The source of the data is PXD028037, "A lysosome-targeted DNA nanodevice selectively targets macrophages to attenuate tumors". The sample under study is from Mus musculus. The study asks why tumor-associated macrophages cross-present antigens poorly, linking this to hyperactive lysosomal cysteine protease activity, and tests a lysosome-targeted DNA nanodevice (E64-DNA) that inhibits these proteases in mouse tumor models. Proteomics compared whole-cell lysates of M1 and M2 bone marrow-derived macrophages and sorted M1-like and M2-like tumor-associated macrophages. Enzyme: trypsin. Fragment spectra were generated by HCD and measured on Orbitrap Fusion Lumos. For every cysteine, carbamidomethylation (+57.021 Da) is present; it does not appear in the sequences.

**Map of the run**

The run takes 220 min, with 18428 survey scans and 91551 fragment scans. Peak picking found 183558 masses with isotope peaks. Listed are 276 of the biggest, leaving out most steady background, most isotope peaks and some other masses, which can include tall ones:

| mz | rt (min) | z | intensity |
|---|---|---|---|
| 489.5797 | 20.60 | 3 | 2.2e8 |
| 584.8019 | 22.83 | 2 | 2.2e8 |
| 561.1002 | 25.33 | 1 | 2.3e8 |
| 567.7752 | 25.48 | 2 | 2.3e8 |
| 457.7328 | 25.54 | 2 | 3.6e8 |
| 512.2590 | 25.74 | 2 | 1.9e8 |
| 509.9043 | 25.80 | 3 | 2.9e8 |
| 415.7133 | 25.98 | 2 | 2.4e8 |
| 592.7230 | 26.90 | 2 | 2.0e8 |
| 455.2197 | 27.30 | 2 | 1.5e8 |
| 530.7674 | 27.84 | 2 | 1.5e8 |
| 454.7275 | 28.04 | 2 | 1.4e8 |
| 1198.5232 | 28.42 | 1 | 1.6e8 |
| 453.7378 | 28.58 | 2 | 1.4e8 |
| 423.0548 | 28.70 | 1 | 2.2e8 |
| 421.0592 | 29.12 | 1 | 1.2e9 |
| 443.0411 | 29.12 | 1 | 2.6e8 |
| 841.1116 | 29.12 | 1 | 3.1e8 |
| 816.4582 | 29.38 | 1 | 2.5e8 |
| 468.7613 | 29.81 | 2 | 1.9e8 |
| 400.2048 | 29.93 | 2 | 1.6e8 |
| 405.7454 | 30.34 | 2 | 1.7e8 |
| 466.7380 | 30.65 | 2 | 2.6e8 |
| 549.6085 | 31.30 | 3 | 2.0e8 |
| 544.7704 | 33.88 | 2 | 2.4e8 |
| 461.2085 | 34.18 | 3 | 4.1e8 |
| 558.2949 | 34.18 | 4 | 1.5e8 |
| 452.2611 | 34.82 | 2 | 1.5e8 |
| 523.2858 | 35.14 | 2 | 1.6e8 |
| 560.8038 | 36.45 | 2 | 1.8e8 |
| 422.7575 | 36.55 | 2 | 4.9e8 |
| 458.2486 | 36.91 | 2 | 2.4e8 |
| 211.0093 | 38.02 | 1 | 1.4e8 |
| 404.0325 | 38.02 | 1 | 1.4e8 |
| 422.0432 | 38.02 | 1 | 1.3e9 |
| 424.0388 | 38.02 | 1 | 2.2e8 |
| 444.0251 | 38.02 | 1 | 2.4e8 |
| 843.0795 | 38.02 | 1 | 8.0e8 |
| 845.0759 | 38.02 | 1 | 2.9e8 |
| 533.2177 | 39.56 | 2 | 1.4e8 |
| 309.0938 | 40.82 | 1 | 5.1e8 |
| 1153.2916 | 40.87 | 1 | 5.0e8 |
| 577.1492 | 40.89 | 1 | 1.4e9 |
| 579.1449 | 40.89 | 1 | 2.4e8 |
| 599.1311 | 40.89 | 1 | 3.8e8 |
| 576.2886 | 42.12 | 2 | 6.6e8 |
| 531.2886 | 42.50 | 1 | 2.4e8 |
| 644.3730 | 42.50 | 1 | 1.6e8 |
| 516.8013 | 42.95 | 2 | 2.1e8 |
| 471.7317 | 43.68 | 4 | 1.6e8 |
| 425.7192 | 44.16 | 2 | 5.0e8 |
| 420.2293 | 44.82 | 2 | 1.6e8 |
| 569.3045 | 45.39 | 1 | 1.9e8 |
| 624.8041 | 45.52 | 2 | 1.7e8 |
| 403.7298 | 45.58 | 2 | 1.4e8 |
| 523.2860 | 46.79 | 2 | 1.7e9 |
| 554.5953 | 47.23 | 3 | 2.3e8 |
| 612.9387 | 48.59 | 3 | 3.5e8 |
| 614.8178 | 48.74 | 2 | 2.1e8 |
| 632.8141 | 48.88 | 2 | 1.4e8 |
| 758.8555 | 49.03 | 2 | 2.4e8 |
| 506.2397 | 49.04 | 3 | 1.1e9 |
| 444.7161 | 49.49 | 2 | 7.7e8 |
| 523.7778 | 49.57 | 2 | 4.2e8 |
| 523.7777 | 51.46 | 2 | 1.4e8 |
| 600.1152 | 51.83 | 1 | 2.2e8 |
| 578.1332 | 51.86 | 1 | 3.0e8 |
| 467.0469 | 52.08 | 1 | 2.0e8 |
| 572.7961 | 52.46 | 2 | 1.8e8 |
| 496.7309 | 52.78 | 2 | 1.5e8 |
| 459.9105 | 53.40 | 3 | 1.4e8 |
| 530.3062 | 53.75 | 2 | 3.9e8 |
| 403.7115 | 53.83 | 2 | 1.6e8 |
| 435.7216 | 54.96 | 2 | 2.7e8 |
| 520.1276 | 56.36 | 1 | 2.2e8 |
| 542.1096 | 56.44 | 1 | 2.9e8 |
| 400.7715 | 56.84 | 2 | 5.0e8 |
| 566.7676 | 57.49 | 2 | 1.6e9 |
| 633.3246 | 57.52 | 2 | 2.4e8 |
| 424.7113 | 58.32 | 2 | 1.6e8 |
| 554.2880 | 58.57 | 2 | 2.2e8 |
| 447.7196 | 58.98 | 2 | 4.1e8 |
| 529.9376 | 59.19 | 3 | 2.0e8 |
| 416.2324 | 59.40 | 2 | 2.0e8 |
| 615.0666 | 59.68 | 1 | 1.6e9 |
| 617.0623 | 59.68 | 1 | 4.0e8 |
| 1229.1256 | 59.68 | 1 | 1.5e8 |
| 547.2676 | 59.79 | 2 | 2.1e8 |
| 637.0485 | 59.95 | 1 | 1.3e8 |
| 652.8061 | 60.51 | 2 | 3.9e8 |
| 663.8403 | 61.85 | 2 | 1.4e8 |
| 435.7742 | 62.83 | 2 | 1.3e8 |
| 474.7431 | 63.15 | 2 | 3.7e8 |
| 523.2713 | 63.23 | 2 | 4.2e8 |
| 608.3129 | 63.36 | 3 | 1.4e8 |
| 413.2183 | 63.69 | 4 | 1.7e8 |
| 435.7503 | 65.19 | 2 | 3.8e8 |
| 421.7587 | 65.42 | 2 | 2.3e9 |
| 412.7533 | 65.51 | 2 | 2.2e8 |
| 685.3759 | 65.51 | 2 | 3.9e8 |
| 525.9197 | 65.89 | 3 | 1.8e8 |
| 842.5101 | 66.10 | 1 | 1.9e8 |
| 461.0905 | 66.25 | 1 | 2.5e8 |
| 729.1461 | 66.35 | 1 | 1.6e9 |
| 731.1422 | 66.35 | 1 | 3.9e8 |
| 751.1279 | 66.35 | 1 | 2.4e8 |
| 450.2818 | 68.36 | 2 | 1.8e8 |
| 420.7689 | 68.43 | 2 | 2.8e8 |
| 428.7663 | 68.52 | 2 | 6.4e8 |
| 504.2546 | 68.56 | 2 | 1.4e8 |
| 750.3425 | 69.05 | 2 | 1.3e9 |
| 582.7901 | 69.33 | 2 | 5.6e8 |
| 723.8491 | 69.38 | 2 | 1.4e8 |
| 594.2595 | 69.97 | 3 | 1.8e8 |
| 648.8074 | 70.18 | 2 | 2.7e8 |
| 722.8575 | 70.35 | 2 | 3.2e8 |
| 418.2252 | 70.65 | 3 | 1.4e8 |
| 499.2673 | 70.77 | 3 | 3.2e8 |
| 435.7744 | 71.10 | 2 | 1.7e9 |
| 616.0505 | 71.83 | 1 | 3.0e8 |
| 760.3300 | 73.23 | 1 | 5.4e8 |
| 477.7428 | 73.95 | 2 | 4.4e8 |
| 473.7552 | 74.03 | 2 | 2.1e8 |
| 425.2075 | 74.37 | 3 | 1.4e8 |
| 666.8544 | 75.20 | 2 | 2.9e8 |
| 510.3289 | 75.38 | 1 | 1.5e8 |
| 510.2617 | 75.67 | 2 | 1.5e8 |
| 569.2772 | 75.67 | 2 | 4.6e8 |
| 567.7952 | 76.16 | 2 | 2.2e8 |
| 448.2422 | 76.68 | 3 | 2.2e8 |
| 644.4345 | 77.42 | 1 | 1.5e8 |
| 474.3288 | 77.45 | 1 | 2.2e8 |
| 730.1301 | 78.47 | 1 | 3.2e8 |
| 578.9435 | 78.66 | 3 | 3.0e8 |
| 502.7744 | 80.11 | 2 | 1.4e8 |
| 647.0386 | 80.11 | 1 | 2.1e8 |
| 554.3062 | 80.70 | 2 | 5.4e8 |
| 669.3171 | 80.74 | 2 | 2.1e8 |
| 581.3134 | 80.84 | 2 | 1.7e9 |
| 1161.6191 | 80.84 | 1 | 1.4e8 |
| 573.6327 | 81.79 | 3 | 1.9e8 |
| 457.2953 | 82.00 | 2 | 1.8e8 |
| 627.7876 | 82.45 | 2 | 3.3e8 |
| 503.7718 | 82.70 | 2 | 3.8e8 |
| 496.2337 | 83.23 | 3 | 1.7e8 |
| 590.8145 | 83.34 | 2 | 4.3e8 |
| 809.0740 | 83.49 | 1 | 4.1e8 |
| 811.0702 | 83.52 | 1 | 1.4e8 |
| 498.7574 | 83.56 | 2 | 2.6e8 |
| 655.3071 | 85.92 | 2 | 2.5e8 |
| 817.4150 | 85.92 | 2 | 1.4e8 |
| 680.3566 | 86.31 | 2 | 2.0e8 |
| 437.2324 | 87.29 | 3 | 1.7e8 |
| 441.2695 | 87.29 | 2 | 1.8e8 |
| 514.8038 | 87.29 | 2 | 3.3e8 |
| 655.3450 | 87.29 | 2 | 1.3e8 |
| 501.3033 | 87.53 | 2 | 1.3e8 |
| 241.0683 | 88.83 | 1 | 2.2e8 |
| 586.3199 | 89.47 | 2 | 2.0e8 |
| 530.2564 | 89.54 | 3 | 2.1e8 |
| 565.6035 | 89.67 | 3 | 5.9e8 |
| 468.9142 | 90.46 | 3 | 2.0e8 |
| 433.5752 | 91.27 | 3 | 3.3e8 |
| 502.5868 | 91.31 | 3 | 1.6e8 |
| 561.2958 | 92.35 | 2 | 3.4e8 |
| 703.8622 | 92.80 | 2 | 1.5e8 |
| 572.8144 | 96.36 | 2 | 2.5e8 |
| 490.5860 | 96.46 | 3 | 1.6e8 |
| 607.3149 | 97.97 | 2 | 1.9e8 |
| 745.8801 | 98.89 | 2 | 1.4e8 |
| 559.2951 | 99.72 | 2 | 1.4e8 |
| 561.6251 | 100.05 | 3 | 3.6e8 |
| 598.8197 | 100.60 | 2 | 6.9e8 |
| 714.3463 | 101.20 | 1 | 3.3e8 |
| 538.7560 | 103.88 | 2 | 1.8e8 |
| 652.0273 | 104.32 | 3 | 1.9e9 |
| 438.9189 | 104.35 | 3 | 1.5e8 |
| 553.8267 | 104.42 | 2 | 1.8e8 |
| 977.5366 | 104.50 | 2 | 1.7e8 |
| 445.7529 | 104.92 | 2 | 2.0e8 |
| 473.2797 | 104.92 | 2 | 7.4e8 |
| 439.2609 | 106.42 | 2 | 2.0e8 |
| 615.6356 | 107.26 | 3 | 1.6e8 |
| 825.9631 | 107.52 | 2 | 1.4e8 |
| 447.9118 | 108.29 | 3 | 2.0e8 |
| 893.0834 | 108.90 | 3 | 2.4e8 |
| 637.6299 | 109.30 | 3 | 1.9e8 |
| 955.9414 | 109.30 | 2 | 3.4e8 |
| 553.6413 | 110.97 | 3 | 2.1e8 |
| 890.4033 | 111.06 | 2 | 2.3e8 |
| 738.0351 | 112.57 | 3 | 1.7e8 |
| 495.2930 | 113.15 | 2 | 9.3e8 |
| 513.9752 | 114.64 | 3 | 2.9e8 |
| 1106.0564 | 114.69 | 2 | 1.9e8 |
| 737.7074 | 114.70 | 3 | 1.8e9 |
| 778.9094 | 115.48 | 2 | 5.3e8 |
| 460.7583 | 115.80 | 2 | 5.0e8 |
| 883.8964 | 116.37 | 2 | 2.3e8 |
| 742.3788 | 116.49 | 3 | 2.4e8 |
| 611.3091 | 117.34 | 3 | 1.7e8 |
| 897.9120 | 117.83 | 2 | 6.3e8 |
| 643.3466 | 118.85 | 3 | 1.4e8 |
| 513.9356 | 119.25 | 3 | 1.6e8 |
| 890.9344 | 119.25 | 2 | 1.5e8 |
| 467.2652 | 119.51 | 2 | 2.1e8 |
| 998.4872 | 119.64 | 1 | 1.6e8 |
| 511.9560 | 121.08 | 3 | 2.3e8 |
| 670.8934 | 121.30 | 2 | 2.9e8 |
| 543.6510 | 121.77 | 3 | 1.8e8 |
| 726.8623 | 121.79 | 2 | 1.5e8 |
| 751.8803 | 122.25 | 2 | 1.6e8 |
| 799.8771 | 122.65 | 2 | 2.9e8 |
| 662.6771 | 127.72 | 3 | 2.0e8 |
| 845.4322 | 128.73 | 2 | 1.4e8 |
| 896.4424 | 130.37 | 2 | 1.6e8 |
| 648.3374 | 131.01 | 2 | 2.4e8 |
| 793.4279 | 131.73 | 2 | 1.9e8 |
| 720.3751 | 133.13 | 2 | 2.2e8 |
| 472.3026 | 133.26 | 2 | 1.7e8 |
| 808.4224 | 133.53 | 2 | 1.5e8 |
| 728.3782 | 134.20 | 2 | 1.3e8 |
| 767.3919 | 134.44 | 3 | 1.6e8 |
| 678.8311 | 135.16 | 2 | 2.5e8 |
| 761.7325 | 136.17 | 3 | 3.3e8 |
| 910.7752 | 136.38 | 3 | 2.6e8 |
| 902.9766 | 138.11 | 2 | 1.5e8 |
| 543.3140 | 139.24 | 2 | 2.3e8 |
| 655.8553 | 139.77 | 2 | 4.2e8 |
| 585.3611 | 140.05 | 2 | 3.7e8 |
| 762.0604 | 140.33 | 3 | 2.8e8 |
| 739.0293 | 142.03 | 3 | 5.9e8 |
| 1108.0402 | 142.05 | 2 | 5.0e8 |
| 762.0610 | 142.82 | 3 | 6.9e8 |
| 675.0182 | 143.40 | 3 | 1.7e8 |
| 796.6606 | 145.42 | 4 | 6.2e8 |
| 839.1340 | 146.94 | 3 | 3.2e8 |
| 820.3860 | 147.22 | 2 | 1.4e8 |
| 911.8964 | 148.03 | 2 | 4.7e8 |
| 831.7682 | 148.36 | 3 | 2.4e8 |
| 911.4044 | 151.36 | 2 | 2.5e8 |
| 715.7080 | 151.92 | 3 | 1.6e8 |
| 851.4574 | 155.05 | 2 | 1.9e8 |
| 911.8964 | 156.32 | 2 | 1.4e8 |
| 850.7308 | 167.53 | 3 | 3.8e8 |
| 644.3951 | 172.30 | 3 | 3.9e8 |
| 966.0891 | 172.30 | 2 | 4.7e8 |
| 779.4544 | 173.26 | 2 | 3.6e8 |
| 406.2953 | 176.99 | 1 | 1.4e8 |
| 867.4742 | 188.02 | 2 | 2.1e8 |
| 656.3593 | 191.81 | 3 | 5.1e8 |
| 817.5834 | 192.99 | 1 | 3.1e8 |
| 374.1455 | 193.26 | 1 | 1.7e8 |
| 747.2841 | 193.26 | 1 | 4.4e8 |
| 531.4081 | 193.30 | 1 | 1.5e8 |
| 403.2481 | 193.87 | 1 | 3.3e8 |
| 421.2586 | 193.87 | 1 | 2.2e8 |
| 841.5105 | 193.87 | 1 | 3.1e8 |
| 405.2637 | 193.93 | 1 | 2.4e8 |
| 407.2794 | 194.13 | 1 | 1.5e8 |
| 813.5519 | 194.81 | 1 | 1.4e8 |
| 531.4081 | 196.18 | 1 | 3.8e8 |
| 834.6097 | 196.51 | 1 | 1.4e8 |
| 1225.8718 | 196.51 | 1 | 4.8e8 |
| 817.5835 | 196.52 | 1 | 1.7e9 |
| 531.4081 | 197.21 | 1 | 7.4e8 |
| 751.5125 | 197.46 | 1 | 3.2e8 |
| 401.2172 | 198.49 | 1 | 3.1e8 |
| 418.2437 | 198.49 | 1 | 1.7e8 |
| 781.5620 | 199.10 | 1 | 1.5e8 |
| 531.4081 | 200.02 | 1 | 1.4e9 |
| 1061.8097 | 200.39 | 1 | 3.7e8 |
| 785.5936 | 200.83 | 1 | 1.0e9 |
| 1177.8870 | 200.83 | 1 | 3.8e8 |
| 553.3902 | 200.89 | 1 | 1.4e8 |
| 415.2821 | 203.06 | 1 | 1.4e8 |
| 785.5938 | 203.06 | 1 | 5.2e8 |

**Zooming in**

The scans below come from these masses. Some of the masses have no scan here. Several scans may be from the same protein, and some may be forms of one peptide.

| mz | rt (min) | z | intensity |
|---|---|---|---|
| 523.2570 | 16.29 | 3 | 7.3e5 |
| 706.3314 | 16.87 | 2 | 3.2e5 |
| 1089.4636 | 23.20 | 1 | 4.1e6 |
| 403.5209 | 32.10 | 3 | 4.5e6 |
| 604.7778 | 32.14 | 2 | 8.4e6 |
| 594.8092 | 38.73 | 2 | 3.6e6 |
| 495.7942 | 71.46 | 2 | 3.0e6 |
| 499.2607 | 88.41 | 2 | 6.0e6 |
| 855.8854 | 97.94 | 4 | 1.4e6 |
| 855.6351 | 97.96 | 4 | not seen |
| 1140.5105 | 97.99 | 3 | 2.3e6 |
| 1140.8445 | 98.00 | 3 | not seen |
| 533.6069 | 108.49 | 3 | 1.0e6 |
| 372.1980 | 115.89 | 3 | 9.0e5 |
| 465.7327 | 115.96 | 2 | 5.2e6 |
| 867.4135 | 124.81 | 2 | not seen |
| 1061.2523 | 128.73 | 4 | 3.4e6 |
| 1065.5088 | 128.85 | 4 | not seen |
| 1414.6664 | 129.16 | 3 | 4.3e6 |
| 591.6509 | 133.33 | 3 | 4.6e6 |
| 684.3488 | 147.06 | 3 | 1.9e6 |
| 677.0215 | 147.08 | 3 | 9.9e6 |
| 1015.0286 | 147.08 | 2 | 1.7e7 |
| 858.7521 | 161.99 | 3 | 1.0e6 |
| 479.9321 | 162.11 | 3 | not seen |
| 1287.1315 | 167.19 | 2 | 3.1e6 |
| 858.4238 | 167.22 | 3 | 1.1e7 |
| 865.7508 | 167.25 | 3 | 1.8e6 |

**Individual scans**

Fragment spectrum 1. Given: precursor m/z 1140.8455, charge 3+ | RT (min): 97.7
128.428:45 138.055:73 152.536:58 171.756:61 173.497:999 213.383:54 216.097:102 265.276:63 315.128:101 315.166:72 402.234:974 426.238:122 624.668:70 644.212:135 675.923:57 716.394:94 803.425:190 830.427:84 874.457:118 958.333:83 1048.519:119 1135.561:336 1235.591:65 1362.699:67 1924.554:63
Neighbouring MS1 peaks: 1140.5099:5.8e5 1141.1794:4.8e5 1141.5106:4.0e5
Possible peptides:
* ADQPPCCEGPTATCQSPISQVSSSASSNIPSAK selected as M+1 (90%)
Fragment matches: internal QS (216.097), b3 (315.128), internal SQV (315.166), y4 (402.234), internal PPCCE (644.212), y7 (716.394), y8 (803.425), y17^2+ (830.427), y9 (874.457), b8 (958.333), y11 (1048.519), y12 (1135.561), y14 (1362.699)

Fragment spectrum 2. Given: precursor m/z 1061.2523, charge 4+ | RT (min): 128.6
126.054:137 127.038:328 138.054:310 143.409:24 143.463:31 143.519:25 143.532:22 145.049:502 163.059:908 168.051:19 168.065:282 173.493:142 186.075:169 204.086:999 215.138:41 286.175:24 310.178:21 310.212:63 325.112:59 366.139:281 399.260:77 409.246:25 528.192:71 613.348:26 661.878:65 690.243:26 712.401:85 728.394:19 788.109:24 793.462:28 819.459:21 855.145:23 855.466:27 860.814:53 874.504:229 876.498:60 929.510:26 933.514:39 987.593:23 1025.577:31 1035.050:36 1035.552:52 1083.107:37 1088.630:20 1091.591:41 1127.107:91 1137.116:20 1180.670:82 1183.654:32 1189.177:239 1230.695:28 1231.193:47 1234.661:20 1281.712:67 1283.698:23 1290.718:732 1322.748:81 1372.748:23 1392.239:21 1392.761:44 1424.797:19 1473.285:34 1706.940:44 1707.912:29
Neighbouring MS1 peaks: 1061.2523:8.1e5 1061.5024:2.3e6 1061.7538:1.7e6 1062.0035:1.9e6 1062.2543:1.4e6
Possible peptides:
* ITIAIN(HexNAc2Hex9)NTLTPHTLPPGTIVYK (90%)
Fragment matches: ox HexNAc fragment (138.054), ox HexNAc-2H2O (168.065), ox HexNAc-H2O (186.075), ox HexNAc (204.086), b2 (215.138), internal TIA (286.175), y2 (310.178), b3-H2O (310.212), ox HexHexNAc (366.139), b4 (399.260), y3 (409.246), ox Hex2HexNAc (528.192), y11^2+ (613.348), y12^2+ (661.878), y13^2+ (712.401), y15^2+ (819.459), Y1^3+ (860.814), y8 (874.504), y16^2+ (876.498), y17^2+ (933.514), y9 (987.593), y19^2+ (1025.577), y10 (1088.630), Y0^2+ (1189.177), Y1^2+ (1290.718), y12 (1322.748), b13-H2O (1372.748), Y2^2+ (1392.239), Y3^2+ (1473.285)

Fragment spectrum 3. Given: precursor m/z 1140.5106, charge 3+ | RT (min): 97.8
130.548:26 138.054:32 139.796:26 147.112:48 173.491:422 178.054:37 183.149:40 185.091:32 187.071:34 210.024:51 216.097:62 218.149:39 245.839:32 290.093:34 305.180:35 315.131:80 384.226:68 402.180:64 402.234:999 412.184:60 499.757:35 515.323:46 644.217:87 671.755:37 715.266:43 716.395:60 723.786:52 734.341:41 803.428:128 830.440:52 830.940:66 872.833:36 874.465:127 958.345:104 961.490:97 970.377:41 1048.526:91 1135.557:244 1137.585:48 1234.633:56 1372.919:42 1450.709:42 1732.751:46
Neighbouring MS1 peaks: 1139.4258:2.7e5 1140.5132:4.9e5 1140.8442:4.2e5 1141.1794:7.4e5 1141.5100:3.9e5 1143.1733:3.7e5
Possible peptides:
* ADQPPCCEGPTATCQSPISQVSSSASSNIPSAK (99%)
Fragment matches: y1 (147.112), internal SP (185.091), b2 (187.071), internal QS (216.097), y2 (218.149), y3 (305.180), b3 (315.131), y4-H2O (384.226), y4 (402.234), b4 (412.184), y5 (515.323), internal PPCCE (644.217), y7 (716.395), y8 (803.428), y17^2+ (830.440), y17^2+ iso1 (830.940), y9 (874.465), b8 (958.345), y10 (961.490), y11 (1048.526), y12 (1135.557), y13 (1234.633)

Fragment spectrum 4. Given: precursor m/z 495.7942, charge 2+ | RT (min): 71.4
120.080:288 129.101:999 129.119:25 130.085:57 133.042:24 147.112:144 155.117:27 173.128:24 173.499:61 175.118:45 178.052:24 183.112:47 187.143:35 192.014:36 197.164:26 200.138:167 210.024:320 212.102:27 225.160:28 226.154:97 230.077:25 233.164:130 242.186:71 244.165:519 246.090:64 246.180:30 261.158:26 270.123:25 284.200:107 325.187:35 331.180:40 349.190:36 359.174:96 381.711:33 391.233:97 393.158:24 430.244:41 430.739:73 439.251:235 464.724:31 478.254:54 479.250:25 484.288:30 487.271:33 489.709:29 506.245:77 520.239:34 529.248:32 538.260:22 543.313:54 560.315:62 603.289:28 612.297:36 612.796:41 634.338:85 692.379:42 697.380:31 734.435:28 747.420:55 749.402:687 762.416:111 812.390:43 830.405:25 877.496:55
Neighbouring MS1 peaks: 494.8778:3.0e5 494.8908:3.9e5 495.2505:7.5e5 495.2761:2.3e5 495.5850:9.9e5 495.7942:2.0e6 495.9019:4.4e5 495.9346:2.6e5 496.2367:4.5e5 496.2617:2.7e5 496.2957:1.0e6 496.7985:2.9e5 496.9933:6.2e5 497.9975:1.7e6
Possible peptides:
* LKGGMLFPK (99%)
Fragment matches: immonium F (120.080), y1-H2O (129.101), y1-NH3 (130.085), y1 (147.112), b2-NH3 (225.160), y2-H2O (226.154), internal LF-CO (233.164), b2 (242.186), y2 (244.165), internal GGM (246.090), internal LF (261.158), internal GGML (359.174), y3 (391.233), y8-NH3^2+ (430.739), y8^2+ (439.251), b5 (487.271), y6 (692.379), b7 (747.420), y7 (749.402), y8 (877.496)

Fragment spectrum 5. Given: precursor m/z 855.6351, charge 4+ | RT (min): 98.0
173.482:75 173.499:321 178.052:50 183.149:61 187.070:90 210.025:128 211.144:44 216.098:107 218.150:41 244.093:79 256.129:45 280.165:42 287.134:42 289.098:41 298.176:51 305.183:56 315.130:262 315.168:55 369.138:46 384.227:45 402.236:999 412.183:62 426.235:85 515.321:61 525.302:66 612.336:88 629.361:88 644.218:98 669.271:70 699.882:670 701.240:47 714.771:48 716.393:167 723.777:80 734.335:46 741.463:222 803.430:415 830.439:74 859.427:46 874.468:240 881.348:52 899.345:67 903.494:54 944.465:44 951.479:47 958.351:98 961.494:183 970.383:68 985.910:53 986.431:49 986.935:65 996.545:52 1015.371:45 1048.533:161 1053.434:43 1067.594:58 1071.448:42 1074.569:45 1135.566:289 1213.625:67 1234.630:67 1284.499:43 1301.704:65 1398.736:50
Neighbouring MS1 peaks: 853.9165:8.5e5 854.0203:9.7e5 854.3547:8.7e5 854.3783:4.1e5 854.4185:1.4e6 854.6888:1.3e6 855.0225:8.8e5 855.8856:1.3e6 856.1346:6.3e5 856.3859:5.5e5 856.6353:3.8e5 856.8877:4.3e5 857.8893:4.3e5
Same neutral mass as scan 3, at another charge and at about the same time. The peaks in common include that scan's y7, y8, y9, y10, y11, y12, y13 and y17^2+.
Possible peptides:
* ADQPPCCEGPTATCQSPISQVSSSASSNIPSAK (99%)
Fragment matches: internal PI-CO (183.149), b2 (187.070), internal PI (211.144), internal QS (216.098), y2 (218.150), internal DQ (244.093), internal GPT (256.129), internal SPI-H2O (280.165), a3 (287.134), internal CQ (289.098), internal SPI (298.176), y3 (305.183), b3 (315.130), internal SQV (315.168), y4-H2O (384.227), y4 (402.236), b4 (412.183), internal QSPI (426.235), y5 (515.321), internal PISQV (525.302), y6-NH3 (612.336), y6 (629.361), internal PPCCE (644.218), b6 (669.271), internal PPCCEG (701.240), y7 (716.393), y8 (803.430), y17^2+ (830.439), y9 (874.468), y10-NH3 (944.465), b8 (958.351), y10 (961.494), b9 (1015.371), y11 (1048.533), y12 (1135.566), y13 (1234.630), b12 (1284.499)

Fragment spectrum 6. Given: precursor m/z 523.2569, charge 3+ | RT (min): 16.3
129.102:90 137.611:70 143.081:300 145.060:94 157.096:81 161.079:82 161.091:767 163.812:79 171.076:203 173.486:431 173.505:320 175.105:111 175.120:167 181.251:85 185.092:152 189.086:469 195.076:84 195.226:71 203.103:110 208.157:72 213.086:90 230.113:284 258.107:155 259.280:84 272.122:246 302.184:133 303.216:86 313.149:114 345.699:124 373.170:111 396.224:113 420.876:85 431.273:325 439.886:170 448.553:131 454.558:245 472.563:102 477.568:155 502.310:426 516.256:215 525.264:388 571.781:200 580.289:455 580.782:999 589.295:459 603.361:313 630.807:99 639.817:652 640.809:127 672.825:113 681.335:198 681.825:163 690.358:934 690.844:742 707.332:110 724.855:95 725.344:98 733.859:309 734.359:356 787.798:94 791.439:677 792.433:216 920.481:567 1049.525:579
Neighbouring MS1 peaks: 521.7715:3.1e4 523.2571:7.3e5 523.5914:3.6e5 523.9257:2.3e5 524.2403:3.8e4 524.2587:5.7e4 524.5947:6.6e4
Possible peptides:
* TSTTQEETSTAQKR (99%)
Fragment matches: a2 (161.091), b2-H2O (171.076), y1 (175.120), internal TT-H2O (185.092), b2 (189.086), internal TT (203.103), internal TQ (230.113), internal QE (258.107), b3-H2O (272.122), y5^2+ (302.184), y2 (303.216), y6^2+ (345.699), b4-H2O (373.170), y7^2+ (396.224), y3 (431.273), y4 (502.310), y9-H2O^2+ (516.256), y9^2+ (525.264), y10-H2O^2+ (580.289), y10-NH3^2+ (580.782), y10^2+ (589.295), y5 (603.361), y11-H2O^2+ (630.807), y11^2+ (639.817), y12-H2O^2+ (681.335), y12-NH3^2+ (681.825), y13-H2O^2+ (724.855), y13-NH3^2+ (725.344), y13^2+ (733.859), y13^2+ iso1 (734.359), y7 (791.439), y8 (920.481), y9 (1049.525)

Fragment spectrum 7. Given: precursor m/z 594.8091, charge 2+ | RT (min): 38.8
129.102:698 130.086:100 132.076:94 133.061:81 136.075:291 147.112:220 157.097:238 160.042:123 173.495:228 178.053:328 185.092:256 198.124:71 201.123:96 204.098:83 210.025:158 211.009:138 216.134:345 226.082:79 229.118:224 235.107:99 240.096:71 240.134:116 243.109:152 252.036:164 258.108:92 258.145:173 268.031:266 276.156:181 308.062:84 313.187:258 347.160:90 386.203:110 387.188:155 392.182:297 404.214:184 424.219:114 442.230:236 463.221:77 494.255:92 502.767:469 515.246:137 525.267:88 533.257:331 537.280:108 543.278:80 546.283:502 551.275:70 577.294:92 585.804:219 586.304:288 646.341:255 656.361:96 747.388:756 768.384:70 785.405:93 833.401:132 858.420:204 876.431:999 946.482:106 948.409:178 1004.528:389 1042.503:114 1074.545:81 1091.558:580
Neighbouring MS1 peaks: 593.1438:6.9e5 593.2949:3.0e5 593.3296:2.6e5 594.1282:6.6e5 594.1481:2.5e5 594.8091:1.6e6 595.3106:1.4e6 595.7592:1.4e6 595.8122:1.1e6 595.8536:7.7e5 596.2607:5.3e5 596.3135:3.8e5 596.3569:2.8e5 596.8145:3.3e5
Possible peptides:
* KQWRGEQEK (90%)
* KQRWGEQEK (10%)
Fragment matches (first sequence): y1-H2O (129.102), y1-NH3 (130.086), y1 (147.112), b2-NH3 (240.134), y2-H2O (258.145), y2 (276.156), y3-H2O (386.203), y3-NH3 (387.188), y3 (404.214), y4-H2O (515.246), y4 (533.257), precursor-H2O^2+ (585.804), precursor-H2O^2+ iso1 (586.304), b5 (656.361), b6-NH3 (768.384), b6 (785.405), b8 (1042.503)

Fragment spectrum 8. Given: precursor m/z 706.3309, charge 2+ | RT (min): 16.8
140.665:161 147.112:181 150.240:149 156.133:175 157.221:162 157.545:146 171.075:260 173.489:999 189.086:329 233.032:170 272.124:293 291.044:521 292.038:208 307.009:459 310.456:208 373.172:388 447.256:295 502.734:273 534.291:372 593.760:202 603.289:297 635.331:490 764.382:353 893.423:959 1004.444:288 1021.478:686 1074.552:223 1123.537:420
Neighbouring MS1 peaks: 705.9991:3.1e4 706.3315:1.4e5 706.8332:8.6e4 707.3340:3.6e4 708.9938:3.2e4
Relative to scan 6, the neutral mass is about 156.10 Da lighter. Shared peaks include that scan's b2. Moved by the same mass: scan 6's y2 to 147.112 (y1 here), y5 to 447.256 (y4 here), y7 to 635.331 (y6 here), y8 to 764.382 (y7 here), y9 to 893.423 (y8 here).
Possible peptides:
* TSTTQEETSTAQK (99%)
Fragment matches: y1 (147.112), b2-H2O (171.075), b2 (189.086), b3-H2O (272.124), b4-H2O (373.172), y4 (447.256), y9-NH3^2+ (502.734), y5 (534.291), y11-H2O^2+ (603.289), y6 (635.331), y7 (764.382), y8 (893.423), y9-NH3 (1004.444), y9 (1021.478)

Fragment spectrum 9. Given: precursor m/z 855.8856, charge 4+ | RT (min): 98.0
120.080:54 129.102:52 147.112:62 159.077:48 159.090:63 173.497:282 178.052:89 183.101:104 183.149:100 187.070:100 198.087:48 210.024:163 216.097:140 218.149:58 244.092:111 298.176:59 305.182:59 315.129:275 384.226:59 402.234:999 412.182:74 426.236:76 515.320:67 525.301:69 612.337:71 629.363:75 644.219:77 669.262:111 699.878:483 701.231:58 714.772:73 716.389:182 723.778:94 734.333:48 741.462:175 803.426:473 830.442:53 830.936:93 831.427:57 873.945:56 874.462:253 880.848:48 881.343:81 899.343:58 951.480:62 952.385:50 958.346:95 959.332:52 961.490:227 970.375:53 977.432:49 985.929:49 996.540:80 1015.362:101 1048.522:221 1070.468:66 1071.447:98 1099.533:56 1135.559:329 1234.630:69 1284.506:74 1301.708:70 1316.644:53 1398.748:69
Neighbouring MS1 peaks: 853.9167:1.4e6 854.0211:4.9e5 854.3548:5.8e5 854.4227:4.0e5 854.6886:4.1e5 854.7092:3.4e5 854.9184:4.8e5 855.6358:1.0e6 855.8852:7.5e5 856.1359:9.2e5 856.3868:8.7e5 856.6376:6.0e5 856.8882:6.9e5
Possible peptides:
* ADQPPCCEGPTATCQSPISQVSSSASSNIPSAK selected as M+1 (99%)
Fragment matches: y1-H2O (129.102), y1 (147.112), a2 (159.077), b2 (187.070), internal QS-H2O (198.087), internal QS (216.097), y2 (218.149), internal DQ (244.092), internal SPI (298.176), y3 (305.182), b3 (315.129), y4-H2O (384.226), y4 (402.234), b4 (412.182), internal QSPI (426.236), y5 (515.320), internal PISQV (525.301), y6-NH3 (612.337), y6 (629.363), internal PPCCE (644.219), b6 (669.262), y7 (716.389), y8 (803.426), y17^2+ (830.442), y18^2+ (873.945), y9 (874.462), b8 (958.346), y10 (961.490), b9 (1015.362), y11 (1048.522), y12 (1135.559), y13 (1234.630), b12 (1284.506)

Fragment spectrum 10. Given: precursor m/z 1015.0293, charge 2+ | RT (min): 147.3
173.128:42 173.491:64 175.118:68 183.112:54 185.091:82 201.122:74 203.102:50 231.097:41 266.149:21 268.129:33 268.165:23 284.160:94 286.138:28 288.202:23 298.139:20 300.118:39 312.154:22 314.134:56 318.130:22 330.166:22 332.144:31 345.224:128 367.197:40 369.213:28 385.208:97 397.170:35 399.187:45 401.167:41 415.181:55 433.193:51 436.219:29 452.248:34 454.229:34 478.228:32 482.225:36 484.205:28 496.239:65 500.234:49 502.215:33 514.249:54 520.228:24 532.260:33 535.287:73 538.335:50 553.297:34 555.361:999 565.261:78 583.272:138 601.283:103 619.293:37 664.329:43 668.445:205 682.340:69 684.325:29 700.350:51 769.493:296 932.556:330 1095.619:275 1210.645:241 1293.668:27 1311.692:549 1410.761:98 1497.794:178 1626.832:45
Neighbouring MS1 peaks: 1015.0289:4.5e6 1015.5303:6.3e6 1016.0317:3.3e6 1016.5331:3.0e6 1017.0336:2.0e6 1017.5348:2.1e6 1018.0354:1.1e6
Possible peptides:
* VTTTESVTDYYTLPIGIR (99%)
Fragment matches: a2 (173.128), y1 (175.118), b2-H2O (183.112), internal TT-H2O (185.091), b2 (201.122), internal TT (203.102), internal TE (231.097), internal PIG (268.165), b3-H2O (284.160), y2 (288.202), internal TES-H2O (300.118), internal TTE-H2O (314.134), internal TES (318.130), internal TTE (332.144), y3 (345.224), b4-H2O (385.208), internal TTTE (433.193), b5-H2O (514.249), b5 (532.260), y5-NH3 (538.335), y5 (555.361), b6-H2O (601.283), b6 (619.293), y6 (668.445), b7-H2O (700.350), y7 (769.493), y8 (932.556), y9 (1095.619), y10 (1210.645), y11 (1311.692), y12 (1410.761), y13 (1497.794), y14 (1626.832)

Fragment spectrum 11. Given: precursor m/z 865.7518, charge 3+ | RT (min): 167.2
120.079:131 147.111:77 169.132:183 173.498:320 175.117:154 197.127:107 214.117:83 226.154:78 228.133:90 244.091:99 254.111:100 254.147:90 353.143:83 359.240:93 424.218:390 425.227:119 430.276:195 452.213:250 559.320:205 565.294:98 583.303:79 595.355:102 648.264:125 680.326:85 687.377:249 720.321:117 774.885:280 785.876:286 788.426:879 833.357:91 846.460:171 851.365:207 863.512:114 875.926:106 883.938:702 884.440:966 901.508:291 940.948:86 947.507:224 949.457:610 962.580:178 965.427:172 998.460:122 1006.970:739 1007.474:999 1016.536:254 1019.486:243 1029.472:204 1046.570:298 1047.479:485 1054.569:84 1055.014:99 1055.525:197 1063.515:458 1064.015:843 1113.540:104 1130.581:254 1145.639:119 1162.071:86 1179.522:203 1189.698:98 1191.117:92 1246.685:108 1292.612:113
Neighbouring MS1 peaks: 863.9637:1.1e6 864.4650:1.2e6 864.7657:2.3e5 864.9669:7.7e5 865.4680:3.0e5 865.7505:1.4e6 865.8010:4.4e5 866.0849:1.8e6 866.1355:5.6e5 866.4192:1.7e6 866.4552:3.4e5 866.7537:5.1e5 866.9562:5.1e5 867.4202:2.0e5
Possible peptides:
* ESGPVLDMPVPSSFNDITQEAALR, carrying a sodium ion in place of a proton (+21.982 Da) at an undetermined site (90%)
Fragment matches: immonium F (120.079), internal PV-CO (169.132), y1 (175.117), internal PV (197.127), internal GPV (254.147), b4-H2O (353.143), y3 (359.240), y4 (430.276), b5-H2O (452.213), y5 (559.320), b6-H2O (565.294), b6 (583.303), internal PSSFND (648.264), y6 (687.377), b7 (720.321), y14^2+ (774.885), y7 (788.426), b8 (851.365), y8 (901.508), y18-NH3^2+ (998.460), y18^2+ (1006.970), y18^2+ iso1 (1007.474), y9 (1016.536), a10 (1019.486), b10-H2O (1029.472), b10 (1047.479), y19^2+ (1063.515), y19^2+ iso1 (1064.015), y10 (1130.581)

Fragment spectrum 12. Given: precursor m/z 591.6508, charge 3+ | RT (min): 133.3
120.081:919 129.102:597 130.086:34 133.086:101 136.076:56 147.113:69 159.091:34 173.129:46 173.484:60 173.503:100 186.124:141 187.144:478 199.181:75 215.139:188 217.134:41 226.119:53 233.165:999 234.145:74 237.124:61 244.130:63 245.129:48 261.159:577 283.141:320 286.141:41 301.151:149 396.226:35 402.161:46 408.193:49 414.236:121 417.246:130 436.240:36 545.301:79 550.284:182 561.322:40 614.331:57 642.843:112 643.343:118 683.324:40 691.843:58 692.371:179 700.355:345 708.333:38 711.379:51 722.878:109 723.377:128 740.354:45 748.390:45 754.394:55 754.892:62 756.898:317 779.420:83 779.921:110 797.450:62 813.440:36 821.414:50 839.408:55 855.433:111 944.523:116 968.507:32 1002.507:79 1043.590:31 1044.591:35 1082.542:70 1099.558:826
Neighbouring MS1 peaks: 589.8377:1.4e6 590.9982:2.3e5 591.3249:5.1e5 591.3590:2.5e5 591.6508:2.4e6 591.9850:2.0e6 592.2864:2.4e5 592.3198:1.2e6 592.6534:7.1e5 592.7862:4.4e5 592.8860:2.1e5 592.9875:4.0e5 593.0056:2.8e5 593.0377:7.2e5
Possible peptides:
* FLIN(deam)GKPFYFQGVNK (98%)
Fragment matches: immonium F (120.081), y1-H2O (129.102), y1-NH3 (130.086), immonium Y (136.076), y1 (147.113), internal GK (186.124), internal PF-CO (217.134), a2 (233.165), y2-NH3 (244.130), internal PF (245.129), b2 (261.159), internal IN(deam)G (286.141), internal N(deam)GK (301.151), internal PFY (408.193), internal IN(deam)GK (414.236), y4 (417.246), y5 (545.301), y9^2+ (550.284), y10^2+ (614.331), y11^2+ (642.843), y11^2+ iso1 (643.343), internal PFYFQ (683.324), y12-NH3^2+ (691.843), y6 (692.371), y12^2+ (700.355), b13-NH3^2+ (748.390), b13^2+ (756.898), y14^2+ (813.440), y7 (855.433), y8 (1002.507), y9-NH3 (1082.542), y9 (1099.558)

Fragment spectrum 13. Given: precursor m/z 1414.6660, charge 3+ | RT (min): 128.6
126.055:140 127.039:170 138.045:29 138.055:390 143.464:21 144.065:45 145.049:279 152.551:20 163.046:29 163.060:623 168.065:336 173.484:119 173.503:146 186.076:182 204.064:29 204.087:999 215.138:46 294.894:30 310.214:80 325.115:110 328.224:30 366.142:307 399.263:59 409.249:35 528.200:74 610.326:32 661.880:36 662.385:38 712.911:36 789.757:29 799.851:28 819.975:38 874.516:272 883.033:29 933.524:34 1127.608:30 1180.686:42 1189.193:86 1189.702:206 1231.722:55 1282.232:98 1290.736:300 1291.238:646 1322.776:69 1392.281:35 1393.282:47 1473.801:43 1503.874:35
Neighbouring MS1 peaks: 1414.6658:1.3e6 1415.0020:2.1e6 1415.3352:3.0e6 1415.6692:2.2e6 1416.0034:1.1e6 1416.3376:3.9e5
Possible peptides:
* ITIAIN(HexNAc2Hex9)NTLTPHTLPPGTIVYK (90%)
Fragment matches: ox HexNAc fragment (138.055), ox HexNAc fragment (144.065), ox HexNAc-2H2O (168.065), ox HexNAc-H2O (186.076), ox HexNAc (204.087), b2 (215.138), b3-H2O (310.214), b3 (328.224), ox HexHexNAc (366.142), b4 (399.263), y3 (409.249), ox Hex2HexNAc (528.200), y12^2+ (661.880), y6-H2O (662.385), y8 (874.516), y17^2+ (933.524), Y0^2+ (1189.193), Y0^2+ iso1 (1189.702), Y1^2+ (1290.736), Y1^2+ iso1 (1291.238), Y2^2+ (1392.281), b14 (1503.874)

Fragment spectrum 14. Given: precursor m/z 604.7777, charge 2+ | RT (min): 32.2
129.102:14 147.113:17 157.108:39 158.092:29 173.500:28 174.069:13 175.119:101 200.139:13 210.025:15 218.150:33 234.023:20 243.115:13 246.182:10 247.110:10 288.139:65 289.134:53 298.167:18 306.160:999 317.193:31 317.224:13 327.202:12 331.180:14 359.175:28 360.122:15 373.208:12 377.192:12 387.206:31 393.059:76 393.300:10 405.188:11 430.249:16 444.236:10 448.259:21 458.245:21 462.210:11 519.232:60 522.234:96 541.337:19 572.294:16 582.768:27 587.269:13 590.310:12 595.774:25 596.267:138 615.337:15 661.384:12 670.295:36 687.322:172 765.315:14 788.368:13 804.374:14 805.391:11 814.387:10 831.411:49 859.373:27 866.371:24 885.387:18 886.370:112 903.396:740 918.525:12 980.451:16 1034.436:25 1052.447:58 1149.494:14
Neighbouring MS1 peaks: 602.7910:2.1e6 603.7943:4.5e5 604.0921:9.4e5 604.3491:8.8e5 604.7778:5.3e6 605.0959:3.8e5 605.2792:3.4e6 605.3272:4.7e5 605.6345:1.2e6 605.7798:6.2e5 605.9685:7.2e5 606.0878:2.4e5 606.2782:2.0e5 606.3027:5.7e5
Possible peptides:
* RWTQDTDMR (99%)
Fragment matches: y1-H2O (157.108), y1-NH3 (158.092), y1 (175.119), y2-NH3 (289.134), y2 (306.160), b3 (444.236), y4 (522.234), b4 (572.294), precursor-H2O^2+ (595.774), precursor-NH3^2+ (596.267), b5-NH3 (670.295), b5 (687.322), y6 (765.315), b6 (788.368), y7 (866.371), b7-H2O (885.387), b7-NH3 (886.370), b7 (903.396), b8 (1034.436), y8 (1052.447)

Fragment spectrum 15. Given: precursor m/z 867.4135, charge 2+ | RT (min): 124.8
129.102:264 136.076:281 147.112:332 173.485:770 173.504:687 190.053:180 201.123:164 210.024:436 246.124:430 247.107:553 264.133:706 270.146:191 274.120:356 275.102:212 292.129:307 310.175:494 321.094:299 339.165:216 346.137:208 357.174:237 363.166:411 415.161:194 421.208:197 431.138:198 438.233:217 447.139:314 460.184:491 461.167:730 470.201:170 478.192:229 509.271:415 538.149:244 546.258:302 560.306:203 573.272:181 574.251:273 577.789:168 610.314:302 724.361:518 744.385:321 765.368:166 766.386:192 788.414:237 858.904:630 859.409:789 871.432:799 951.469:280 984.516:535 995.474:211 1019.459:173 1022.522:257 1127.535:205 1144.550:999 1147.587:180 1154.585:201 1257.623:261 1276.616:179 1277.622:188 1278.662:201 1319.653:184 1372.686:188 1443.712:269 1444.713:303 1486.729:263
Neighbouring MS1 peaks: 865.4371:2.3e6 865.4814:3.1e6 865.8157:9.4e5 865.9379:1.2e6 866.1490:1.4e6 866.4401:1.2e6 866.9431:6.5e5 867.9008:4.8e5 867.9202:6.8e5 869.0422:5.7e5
Possible peptides: unknown

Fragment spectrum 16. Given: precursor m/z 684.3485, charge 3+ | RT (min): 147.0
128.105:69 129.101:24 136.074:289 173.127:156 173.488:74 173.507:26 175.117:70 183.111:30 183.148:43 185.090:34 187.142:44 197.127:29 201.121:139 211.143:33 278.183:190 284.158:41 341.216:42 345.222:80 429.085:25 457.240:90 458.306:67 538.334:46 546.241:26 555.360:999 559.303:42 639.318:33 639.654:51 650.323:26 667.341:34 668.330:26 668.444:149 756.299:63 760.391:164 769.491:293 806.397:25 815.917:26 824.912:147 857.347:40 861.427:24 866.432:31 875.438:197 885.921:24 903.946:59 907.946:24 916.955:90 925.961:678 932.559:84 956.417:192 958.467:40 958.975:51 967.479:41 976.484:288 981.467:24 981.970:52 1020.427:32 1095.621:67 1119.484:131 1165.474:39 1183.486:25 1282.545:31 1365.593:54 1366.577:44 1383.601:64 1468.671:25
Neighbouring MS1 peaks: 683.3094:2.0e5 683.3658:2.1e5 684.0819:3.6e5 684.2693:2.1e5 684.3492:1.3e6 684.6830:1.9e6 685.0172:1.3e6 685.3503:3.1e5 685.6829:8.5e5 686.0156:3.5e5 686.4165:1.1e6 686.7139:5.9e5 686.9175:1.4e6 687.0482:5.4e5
Compared with scan 10, this peptide measures about 21.98 Da heavier. Recurring here: scan 10's b2, y1, y3, y5, y6, y7, y8 and y9.
Possible peptides:
* VTTTESVTDYYTLPIGIR with a sodium ion in place of a proton (+21.982 Da) (unlocalised) (90%)
Fragment matches: immonium Y (136.074), a2 (173.127), y1 (175.117), b2-H2O (183.111), internal LP-CO (183.148), b2 (201.121), internal LP (211.143), y5^2+ (278.183), b3-H2O (284.158), y3 (345.222), y4 (458.306), y5-NH3 (538.334), y5 (555.360), y11^2+ (667.341), y6 (668.444), y13^2+ (760.391), y7 (769.491), y14-H2O^2+ (815.917), y14^2+ (824.912), y15-H2O^2+ (866.432), y15^2+ (875.438), y16-H2O^2+ (916.955), y16^2+ (925.961), y8 (932.559), b9 (956.417), y17-H2O^2+ (967.479), y17^2+ (976.484), y9 (1095.621), b10 (1119.484), b11 (1282.545), b12-H2O (1365.593), b12 (1383.601)

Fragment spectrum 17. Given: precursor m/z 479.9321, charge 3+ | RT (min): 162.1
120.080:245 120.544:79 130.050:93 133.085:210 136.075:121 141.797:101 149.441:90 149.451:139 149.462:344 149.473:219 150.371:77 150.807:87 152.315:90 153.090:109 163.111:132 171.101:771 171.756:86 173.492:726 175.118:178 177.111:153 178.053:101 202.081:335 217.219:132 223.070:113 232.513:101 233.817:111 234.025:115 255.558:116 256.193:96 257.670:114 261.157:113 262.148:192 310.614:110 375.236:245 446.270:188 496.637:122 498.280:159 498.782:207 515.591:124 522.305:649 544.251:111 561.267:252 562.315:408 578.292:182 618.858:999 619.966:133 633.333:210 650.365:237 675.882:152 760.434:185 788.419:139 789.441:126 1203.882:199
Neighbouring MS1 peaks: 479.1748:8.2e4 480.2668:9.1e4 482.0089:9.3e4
Possible peptides:
* SNIRKSYDSVIR (70%)
Fragment matches: immonium Y (136.075), y1 (175.118), b2 (202.081), y9^2+ (562.315), y10^2+ (618.858), y11^2+ (675.882)

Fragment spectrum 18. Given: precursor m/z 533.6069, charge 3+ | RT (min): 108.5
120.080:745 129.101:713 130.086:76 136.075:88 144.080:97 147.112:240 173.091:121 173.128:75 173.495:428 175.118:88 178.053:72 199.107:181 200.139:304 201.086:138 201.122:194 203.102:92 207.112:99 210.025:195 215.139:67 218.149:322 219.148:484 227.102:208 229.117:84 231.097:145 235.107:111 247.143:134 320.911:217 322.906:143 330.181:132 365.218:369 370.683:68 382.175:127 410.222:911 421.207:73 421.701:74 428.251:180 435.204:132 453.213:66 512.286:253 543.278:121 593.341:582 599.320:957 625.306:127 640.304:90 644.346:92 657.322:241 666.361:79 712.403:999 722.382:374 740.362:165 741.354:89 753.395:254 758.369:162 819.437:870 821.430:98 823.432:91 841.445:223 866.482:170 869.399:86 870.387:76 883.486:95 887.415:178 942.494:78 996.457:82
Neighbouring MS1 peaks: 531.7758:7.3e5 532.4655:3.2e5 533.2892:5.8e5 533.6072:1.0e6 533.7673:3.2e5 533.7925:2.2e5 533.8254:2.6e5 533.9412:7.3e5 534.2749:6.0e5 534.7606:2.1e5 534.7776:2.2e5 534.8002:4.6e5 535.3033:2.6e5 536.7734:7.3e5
Possible peptides:
* AKLDN(deam)NTELSFFAK (95%)
Fragment matches: immonium F (120.080), y1-H2O (129.101), y1-NH3 (130.086), y1 (147.112), b2 (200.139), y2-NH3 (201.122), internal TE-CO (203.102), internal SF-CO (207.112), y2 (218.149), internal LD (229.117), internal TE (231.097), internal SF (235.107), y3 (365.218), b7-H2O^2+ (370.683), internal SFF (382.175), b4 (428.251), b8-H2O^2+ (435.204), internal SFFA (453.213), y4 (512.286), b5 (543.278), y5 (599.320), b6 (657.322), y6 (712.403), b7-H2O (740.362), b7 (758.369), y7-H2O (823.432), y7 (841.445), b8-H2O (869.399), b8-NH3 (870.387), b8 (887.415), y8 (942.494)

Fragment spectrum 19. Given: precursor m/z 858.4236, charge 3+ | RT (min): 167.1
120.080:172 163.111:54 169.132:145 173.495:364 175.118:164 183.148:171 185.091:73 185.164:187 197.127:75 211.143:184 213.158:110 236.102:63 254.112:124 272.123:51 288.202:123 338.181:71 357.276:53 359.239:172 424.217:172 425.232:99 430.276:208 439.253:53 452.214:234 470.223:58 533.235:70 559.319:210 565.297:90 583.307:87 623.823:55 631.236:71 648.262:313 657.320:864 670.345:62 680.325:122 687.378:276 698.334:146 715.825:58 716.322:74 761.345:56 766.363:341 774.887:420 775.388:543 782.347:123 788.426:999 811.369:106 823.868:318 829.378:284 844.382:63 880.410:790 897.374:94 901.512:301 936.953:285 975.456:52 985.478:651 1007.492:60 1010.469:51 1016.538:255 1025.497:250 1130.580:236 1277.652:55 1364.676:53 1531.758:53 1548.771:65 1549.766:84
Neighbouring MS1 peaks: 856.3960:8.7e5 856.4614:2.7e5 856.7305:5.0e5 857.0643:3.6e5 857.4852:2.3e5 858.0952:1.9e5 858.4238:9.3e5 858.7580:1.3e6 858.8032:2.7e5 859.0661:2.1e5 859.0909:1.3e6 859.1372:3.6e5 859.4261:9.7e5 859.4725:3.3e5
Against scan 11, this peptide measures about 21.98 Da lighter. Recurring here: scan 11's y4, y5, y6, y7, y8, y9, y10 and y14^2+. Moved by the same mass: scan 11's b7 to 698.334, b8 to 829.378, b10 to 1025.497.
Possible peptides:
* ESGPVLDMPVPSSFNDITQEAALR (99%)
Fragment matches: immonium F (120.080), internal PV-CO (169.132), y1 (175.118), internal PS (185.091), internal VL-CO (185.164), internal PV (197.127), internal VL (213.158), internal PSS-H2O (254.112), internal PSS (272.123), y2 (288.202), y3 (359.239), y4 (430.276), b5-H2O (452.214), b5 (470.223), internal PSSFN (533.235), y5 (559.319), b6-H2O (565.297), b6 (583.307), internal PSSFND (648.262), y6-NH3 (670.345), b7-H2O (680.325), y6 (687.378), b7 (698.334), y14-NH3^2+ (766.363), y14^2+ (774.887), y14^2+ iso1 (775.388), y7 (788.426), b8-H2O (811.369), b8 (829.378), y8 (901.512), b10-H2O (1007.492), y9 (1016.538), b10 (1025.497), y10 (1130.580), y11 (1277.652), y12 (1364.676), y14 (1548.771), y14 iso1 (1549.766)

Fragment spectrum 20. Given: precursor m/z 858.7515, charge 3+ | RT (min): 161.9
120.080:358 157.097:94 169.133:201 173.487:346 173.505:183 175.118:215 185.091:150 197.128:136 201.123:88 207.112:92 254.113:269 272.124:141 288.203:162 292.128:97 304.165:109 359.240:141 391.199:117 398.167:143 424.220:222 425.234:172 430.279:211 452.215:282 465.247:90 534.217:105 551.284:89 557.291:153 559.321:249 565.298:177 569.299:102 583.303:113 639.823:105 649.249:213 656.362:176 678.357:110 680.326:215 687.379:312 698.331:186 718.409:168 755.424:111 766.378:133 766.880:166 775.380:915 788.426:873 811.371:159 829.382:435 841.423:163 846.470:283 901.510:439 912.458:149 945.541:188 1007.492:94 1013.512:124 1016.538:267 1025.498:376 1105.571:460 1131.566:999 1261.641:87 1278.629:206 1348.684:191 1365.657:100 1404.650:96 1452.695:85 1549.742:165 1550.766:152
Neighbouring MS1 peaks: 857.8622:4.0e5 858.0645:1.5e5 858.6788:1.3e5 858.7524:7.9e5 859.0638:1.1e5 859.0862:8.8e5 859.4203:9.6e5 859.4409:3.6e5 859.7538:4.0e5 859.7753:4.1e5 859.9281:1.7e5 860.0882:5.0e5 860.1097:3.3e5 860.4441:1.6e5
Compared with scan 19, this peptide measures about 0.98 Da heavier. The peaks in common include scan 19's y2, y3, y4, y5, y6, y7, y8 and y9. Moved by the same mass, divided by the ion's charge: scan 19's y10 to 1131.566, y11 to 1278.629, y12 to 1365.657, y14 to 1549.742, y14^2+ to 775.380.
Possible peptides:
* ESGPVLDMPVPSSFN(deam)DITQEAALR (99%)
Fragment matches: immonium F (120.080), internal PS-CO (157.097), internal PV-CO (169.133), y1 (175.118), internal PS (185.091), internal PV (197.128), internal PSS-H2O (254.113), internal PSS (272.124), y2 (288.203), y3 (359.240), y4 (430.279), b5-H2O (452.215), internal PSSFN(deam) (534.217), y5 (559.321), b6-H2O (565.298), b6 (583.303), y11^2+ (639.823), internal PSSFN(deam)D (649.249), b7-H2O (680.326), y6 (687.379), b7 (698.331), y14-H2O^2+ (766.378), y14-H2O^2+ iso1 (766.880), y14^2+ (775.380), y7 (788.426), b8-H2O (811.371), b8 (829.382), y8 (901.510), b10-H2O (1007.492), y9 (1016.538), b10 (1025.498), y10 (1131.566), y11 (1278.629), y12 (1365.657), y13 (1452.695), y14 (1549.742)

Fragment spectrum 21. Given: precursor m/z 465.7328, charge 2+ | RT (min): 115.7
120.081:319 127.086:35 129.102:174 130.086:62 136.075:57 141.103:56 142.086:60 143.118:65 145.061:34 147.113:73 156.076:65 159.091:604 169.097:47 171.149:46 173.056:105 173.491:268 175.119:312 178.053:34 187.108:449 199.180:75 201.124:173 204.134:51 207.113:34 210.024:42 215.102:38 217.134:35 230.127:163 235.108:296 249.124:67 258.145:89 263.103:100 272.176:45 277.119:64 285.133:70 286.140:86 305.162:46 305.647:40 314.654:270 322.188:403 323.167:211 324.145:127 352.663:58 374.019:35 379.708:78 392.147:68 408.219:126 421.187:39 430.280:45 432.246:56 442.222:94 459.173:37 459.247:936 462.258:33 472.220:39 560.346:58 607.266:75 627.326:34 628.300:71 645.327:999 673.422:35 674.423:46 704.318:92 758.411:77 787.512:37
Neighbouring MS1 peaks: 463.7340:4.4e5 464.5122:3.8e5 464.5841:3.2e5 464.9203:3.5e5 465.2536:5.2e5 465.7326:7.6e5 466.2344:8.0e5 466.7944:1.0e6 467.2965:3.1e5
Possible peptides:
* DGLWHFR (99%)
Fragment matches: immonium F (120.081), a2 (145.061), immonium W (159.091), b2 (173.056), y1 (175.119), a3 (258.145), internal HF (285.133), b3 (286.140), y2-NH3 (305.162), y4-NH3^2+ (314.654), y2 (322.188), y4^2+ (323.167), internal WH (324.145), y5^2+ (379.708), y6^2+ (408.219), y3-NH3 (442.222), y3 (459.247), b4 (472.220), y4-NH3 (628.300), y4 (645.327), y5 (758.411)

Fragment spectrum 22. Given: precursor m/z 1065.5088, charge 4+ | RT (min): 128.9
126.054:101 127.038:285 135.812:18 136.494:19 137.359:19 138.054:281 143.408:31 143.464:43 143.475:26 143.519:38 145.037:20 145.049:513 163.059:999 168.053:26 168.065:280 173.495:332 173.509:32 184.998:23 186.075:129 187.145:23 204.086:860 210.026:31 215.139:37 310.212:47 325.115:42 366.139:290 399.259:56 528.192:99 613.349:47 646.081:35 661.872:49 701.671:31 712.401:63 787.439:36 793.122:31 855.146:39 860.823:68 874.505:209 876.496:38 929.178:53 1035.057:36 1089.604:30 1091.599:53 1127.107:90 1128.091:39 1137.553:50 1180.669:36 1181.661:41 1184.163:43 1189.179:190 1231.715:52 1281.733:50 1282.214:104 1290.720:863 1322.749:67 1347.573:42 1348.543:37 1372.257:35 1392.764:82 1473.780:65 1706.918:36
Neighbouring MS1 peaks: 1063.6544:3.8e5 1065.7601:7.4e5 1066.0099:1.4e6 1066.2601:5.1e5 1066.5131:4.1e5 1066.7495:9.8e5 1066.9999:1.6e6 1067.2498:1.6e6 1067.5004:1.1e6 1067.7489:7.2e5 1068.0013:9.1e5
Possible peptides:
* ITIAINNTLTPHTLPPGTIVYK carrying about 1882 Da of N-glycan of unsettled composition (90%)
Fragment matches: ox HexNAc fragment (138.054), ox HexNAc-2H2O (168.065), ox HexNAc-H2O (186.075), a2 (187.145), ox HexNAc (204.086), b2 (215.139), b3-H2O (310.212), ox HexHexNAc (366.139), b4 (399.259), ox Hex2HexNAc (528.192), y11^2+ (613.349), y12^2+ (661.872), y13^2+ (712.401), Y0^3+ (793.122), Y1^3+ (860.823), y8 (874.505), y16^2+ (876.496), Y0^2+ (1189.179), Y1^2+ (1290.720), y12 (1322.749)

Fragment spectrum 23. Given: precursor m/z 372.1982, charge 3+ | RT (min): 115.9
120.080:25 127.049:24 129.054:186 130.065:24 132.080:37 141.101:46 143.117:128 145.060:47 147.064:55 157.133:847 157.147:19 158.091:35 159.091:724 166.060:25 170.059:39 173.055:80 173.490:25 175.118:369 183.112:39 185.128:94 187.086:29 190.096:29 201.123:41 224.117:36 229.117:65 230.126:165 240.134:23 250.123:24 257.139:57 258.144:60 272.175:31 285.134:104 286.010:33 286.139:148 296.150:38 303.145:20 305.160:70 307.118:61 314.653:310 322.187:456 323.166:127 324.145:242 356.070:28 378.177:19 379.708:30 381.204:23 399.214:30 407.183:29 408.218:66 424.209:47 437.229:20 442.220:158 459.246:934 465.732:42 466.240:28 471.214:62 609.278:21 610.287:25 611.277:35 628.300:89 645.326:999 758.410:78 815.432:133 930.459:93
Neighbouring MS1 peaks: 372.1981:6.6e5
Against scan 21, the neutral mass is about 184.12 Da heavier. Shared peaks include that scan's y1, y2, y3, y4, y4^2+, y5, y5^2+ and y6^2+.
Possible peptides:
* ALDGLWHFR (99%)
Fragment matches: immonium F (120.080), internal DG-CO (145.060), a2 (157.133), y1-NH3 (158.091), immonium W (159.091), internal DG (173.055), y1 (175.118), b2 (185.128), internal LD-CO (201.123), internal LD (229.117), y3^2+ (230.126), internal HF-CO (257.139), internal HF (285.134), internal LDG (286.139), internal WH-CO (296.150), y2-NH3 (305.160), y4-NH3^2+ (314.653), y2 (322.187), y4^2+ (323.166), internal WH (324.145), y5^2+ (379.708), y6^2+ (408.218), internal LWH (437.229), y3-NH3 (442.220), y3 (459.246), y7^2+ (465.732), internal WHF (471.214), y4-NH3 (628.300), y4 (645.326), y5 (758.410), y6 (815.432), y7 (930.459)

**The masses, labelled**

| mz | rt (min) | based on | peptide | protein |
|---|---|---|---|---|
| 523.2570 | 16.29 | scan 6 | TSTTQEETSTAQKR | Ifi205a |
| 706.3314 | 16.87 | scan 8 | TSTTQEETSTAQK | Ifi205a |
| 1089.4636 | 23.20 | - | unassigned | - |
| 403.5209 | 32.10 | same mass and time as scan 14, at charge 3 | RWTQDTDMR | Gusb |
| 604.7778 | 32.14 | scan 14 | RWTQDTDMR | Gusb |
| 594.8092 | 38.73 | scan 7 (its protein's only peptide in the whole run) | KQWRGEQEK | Wwc2 (rests on one peptide) |
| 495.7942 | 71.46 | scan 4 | LKGGMLFPK | Gusb |
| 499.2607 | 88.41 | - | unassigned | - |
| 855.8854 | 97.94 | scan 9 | ADQPPCCEGPTATCQSPISQVSSSASSNIPSAK selected as M+1 | Ifi205a |
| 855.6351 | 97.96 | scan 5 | ADQPPCCEGPTATCQSPISQVSSSASSNIPSAK | Ifi205a |
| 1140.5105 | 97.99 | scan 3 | ADQPPCCEGPTATCQSPISQVSSSASSNIPSAK | Ifi205a |
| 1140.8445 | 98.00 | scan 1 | ADQPPCCEGPTATCQSPISQVSSSASSNIPSAK selected as M+1 | Ifi205a |
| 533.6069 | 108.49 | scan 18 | AKLDN(deam)NTELSFFAK | Idh1 |
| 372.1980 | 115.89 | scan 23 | ALDGLWHFR | Gusb |
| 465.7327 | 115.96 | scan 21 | DGLWHFR | Gusb |
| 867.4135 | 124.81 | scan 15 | unassigned | - |
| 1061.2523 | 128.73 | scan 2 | ITIAIN(HexNAc2Hex9)NTLTPHTLPPGTIVYK | Gusb |
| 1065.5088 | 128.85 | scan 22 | ITIAINNTLTPHTLPPGTIVYK with an N-glycan of about 1882 Da, composition not settled | Gusb |
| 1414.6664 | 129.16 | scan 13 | ITIAIN(HexNAc2Hex9)NTLTPHTLPPGTIVYK | Gusb |
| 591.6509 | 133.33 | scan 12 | FLIN(deam)GKPFYFQGVNK | Gusb |
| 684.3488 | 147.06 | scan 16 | VTTTESVTDYYTLPIGIR plus a sodium ion in place of a proton (+21.982 Da), site not determined | Gusb |
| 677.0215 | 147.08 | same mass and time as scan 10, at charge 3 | VTTTESVTDYYTLPIGIR | Gusb |
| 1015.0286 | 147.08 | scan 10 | VTTTESVTDYYTLPIGIR | Gusb |
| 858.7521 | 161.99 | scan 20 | ESGPVLDMPVPSSFN(deam)DITQEAALR | Gusb |
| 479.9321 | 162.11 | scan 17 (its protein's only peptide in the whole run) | SNIRKSYDSVIR (uncertain) | Grm3, if the peptide is right (rests on one peptide) |
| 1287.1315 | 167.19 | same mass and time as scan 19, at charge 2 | ESGPVLDMPVPSSFNDITQEAALR | Gusb |
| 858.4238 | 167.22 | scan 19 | ESGPVLDMPVPSSFNDITQEAALR | Gusb |
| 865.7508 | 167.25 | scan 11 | ESGPVLDMPVPSSFNDITQEAALR, carrying a sodium ion in place of a proton (+21.982 Da) at an undetermined site | Gusb |

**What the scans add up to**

- Scans 1, 3, 5, 6, 8 and 9: 3 peptides of Interferon-activable protein 205-A (Ifi205a, Q8CGE8). These scans cover residues 122-135 and 154-186 of its 404 residues.
- Scans 2, 4, 10, 11, 12, 13, 14, 16, 19, 20, 21, 22 and 23: 8 peptides of Beta-glucuronidase (Gusb, P12265). These scans cover residues 23-31, 40-48, 70-93, 110-118, 167-188, 306-323 and 332-346 of its 648 residues.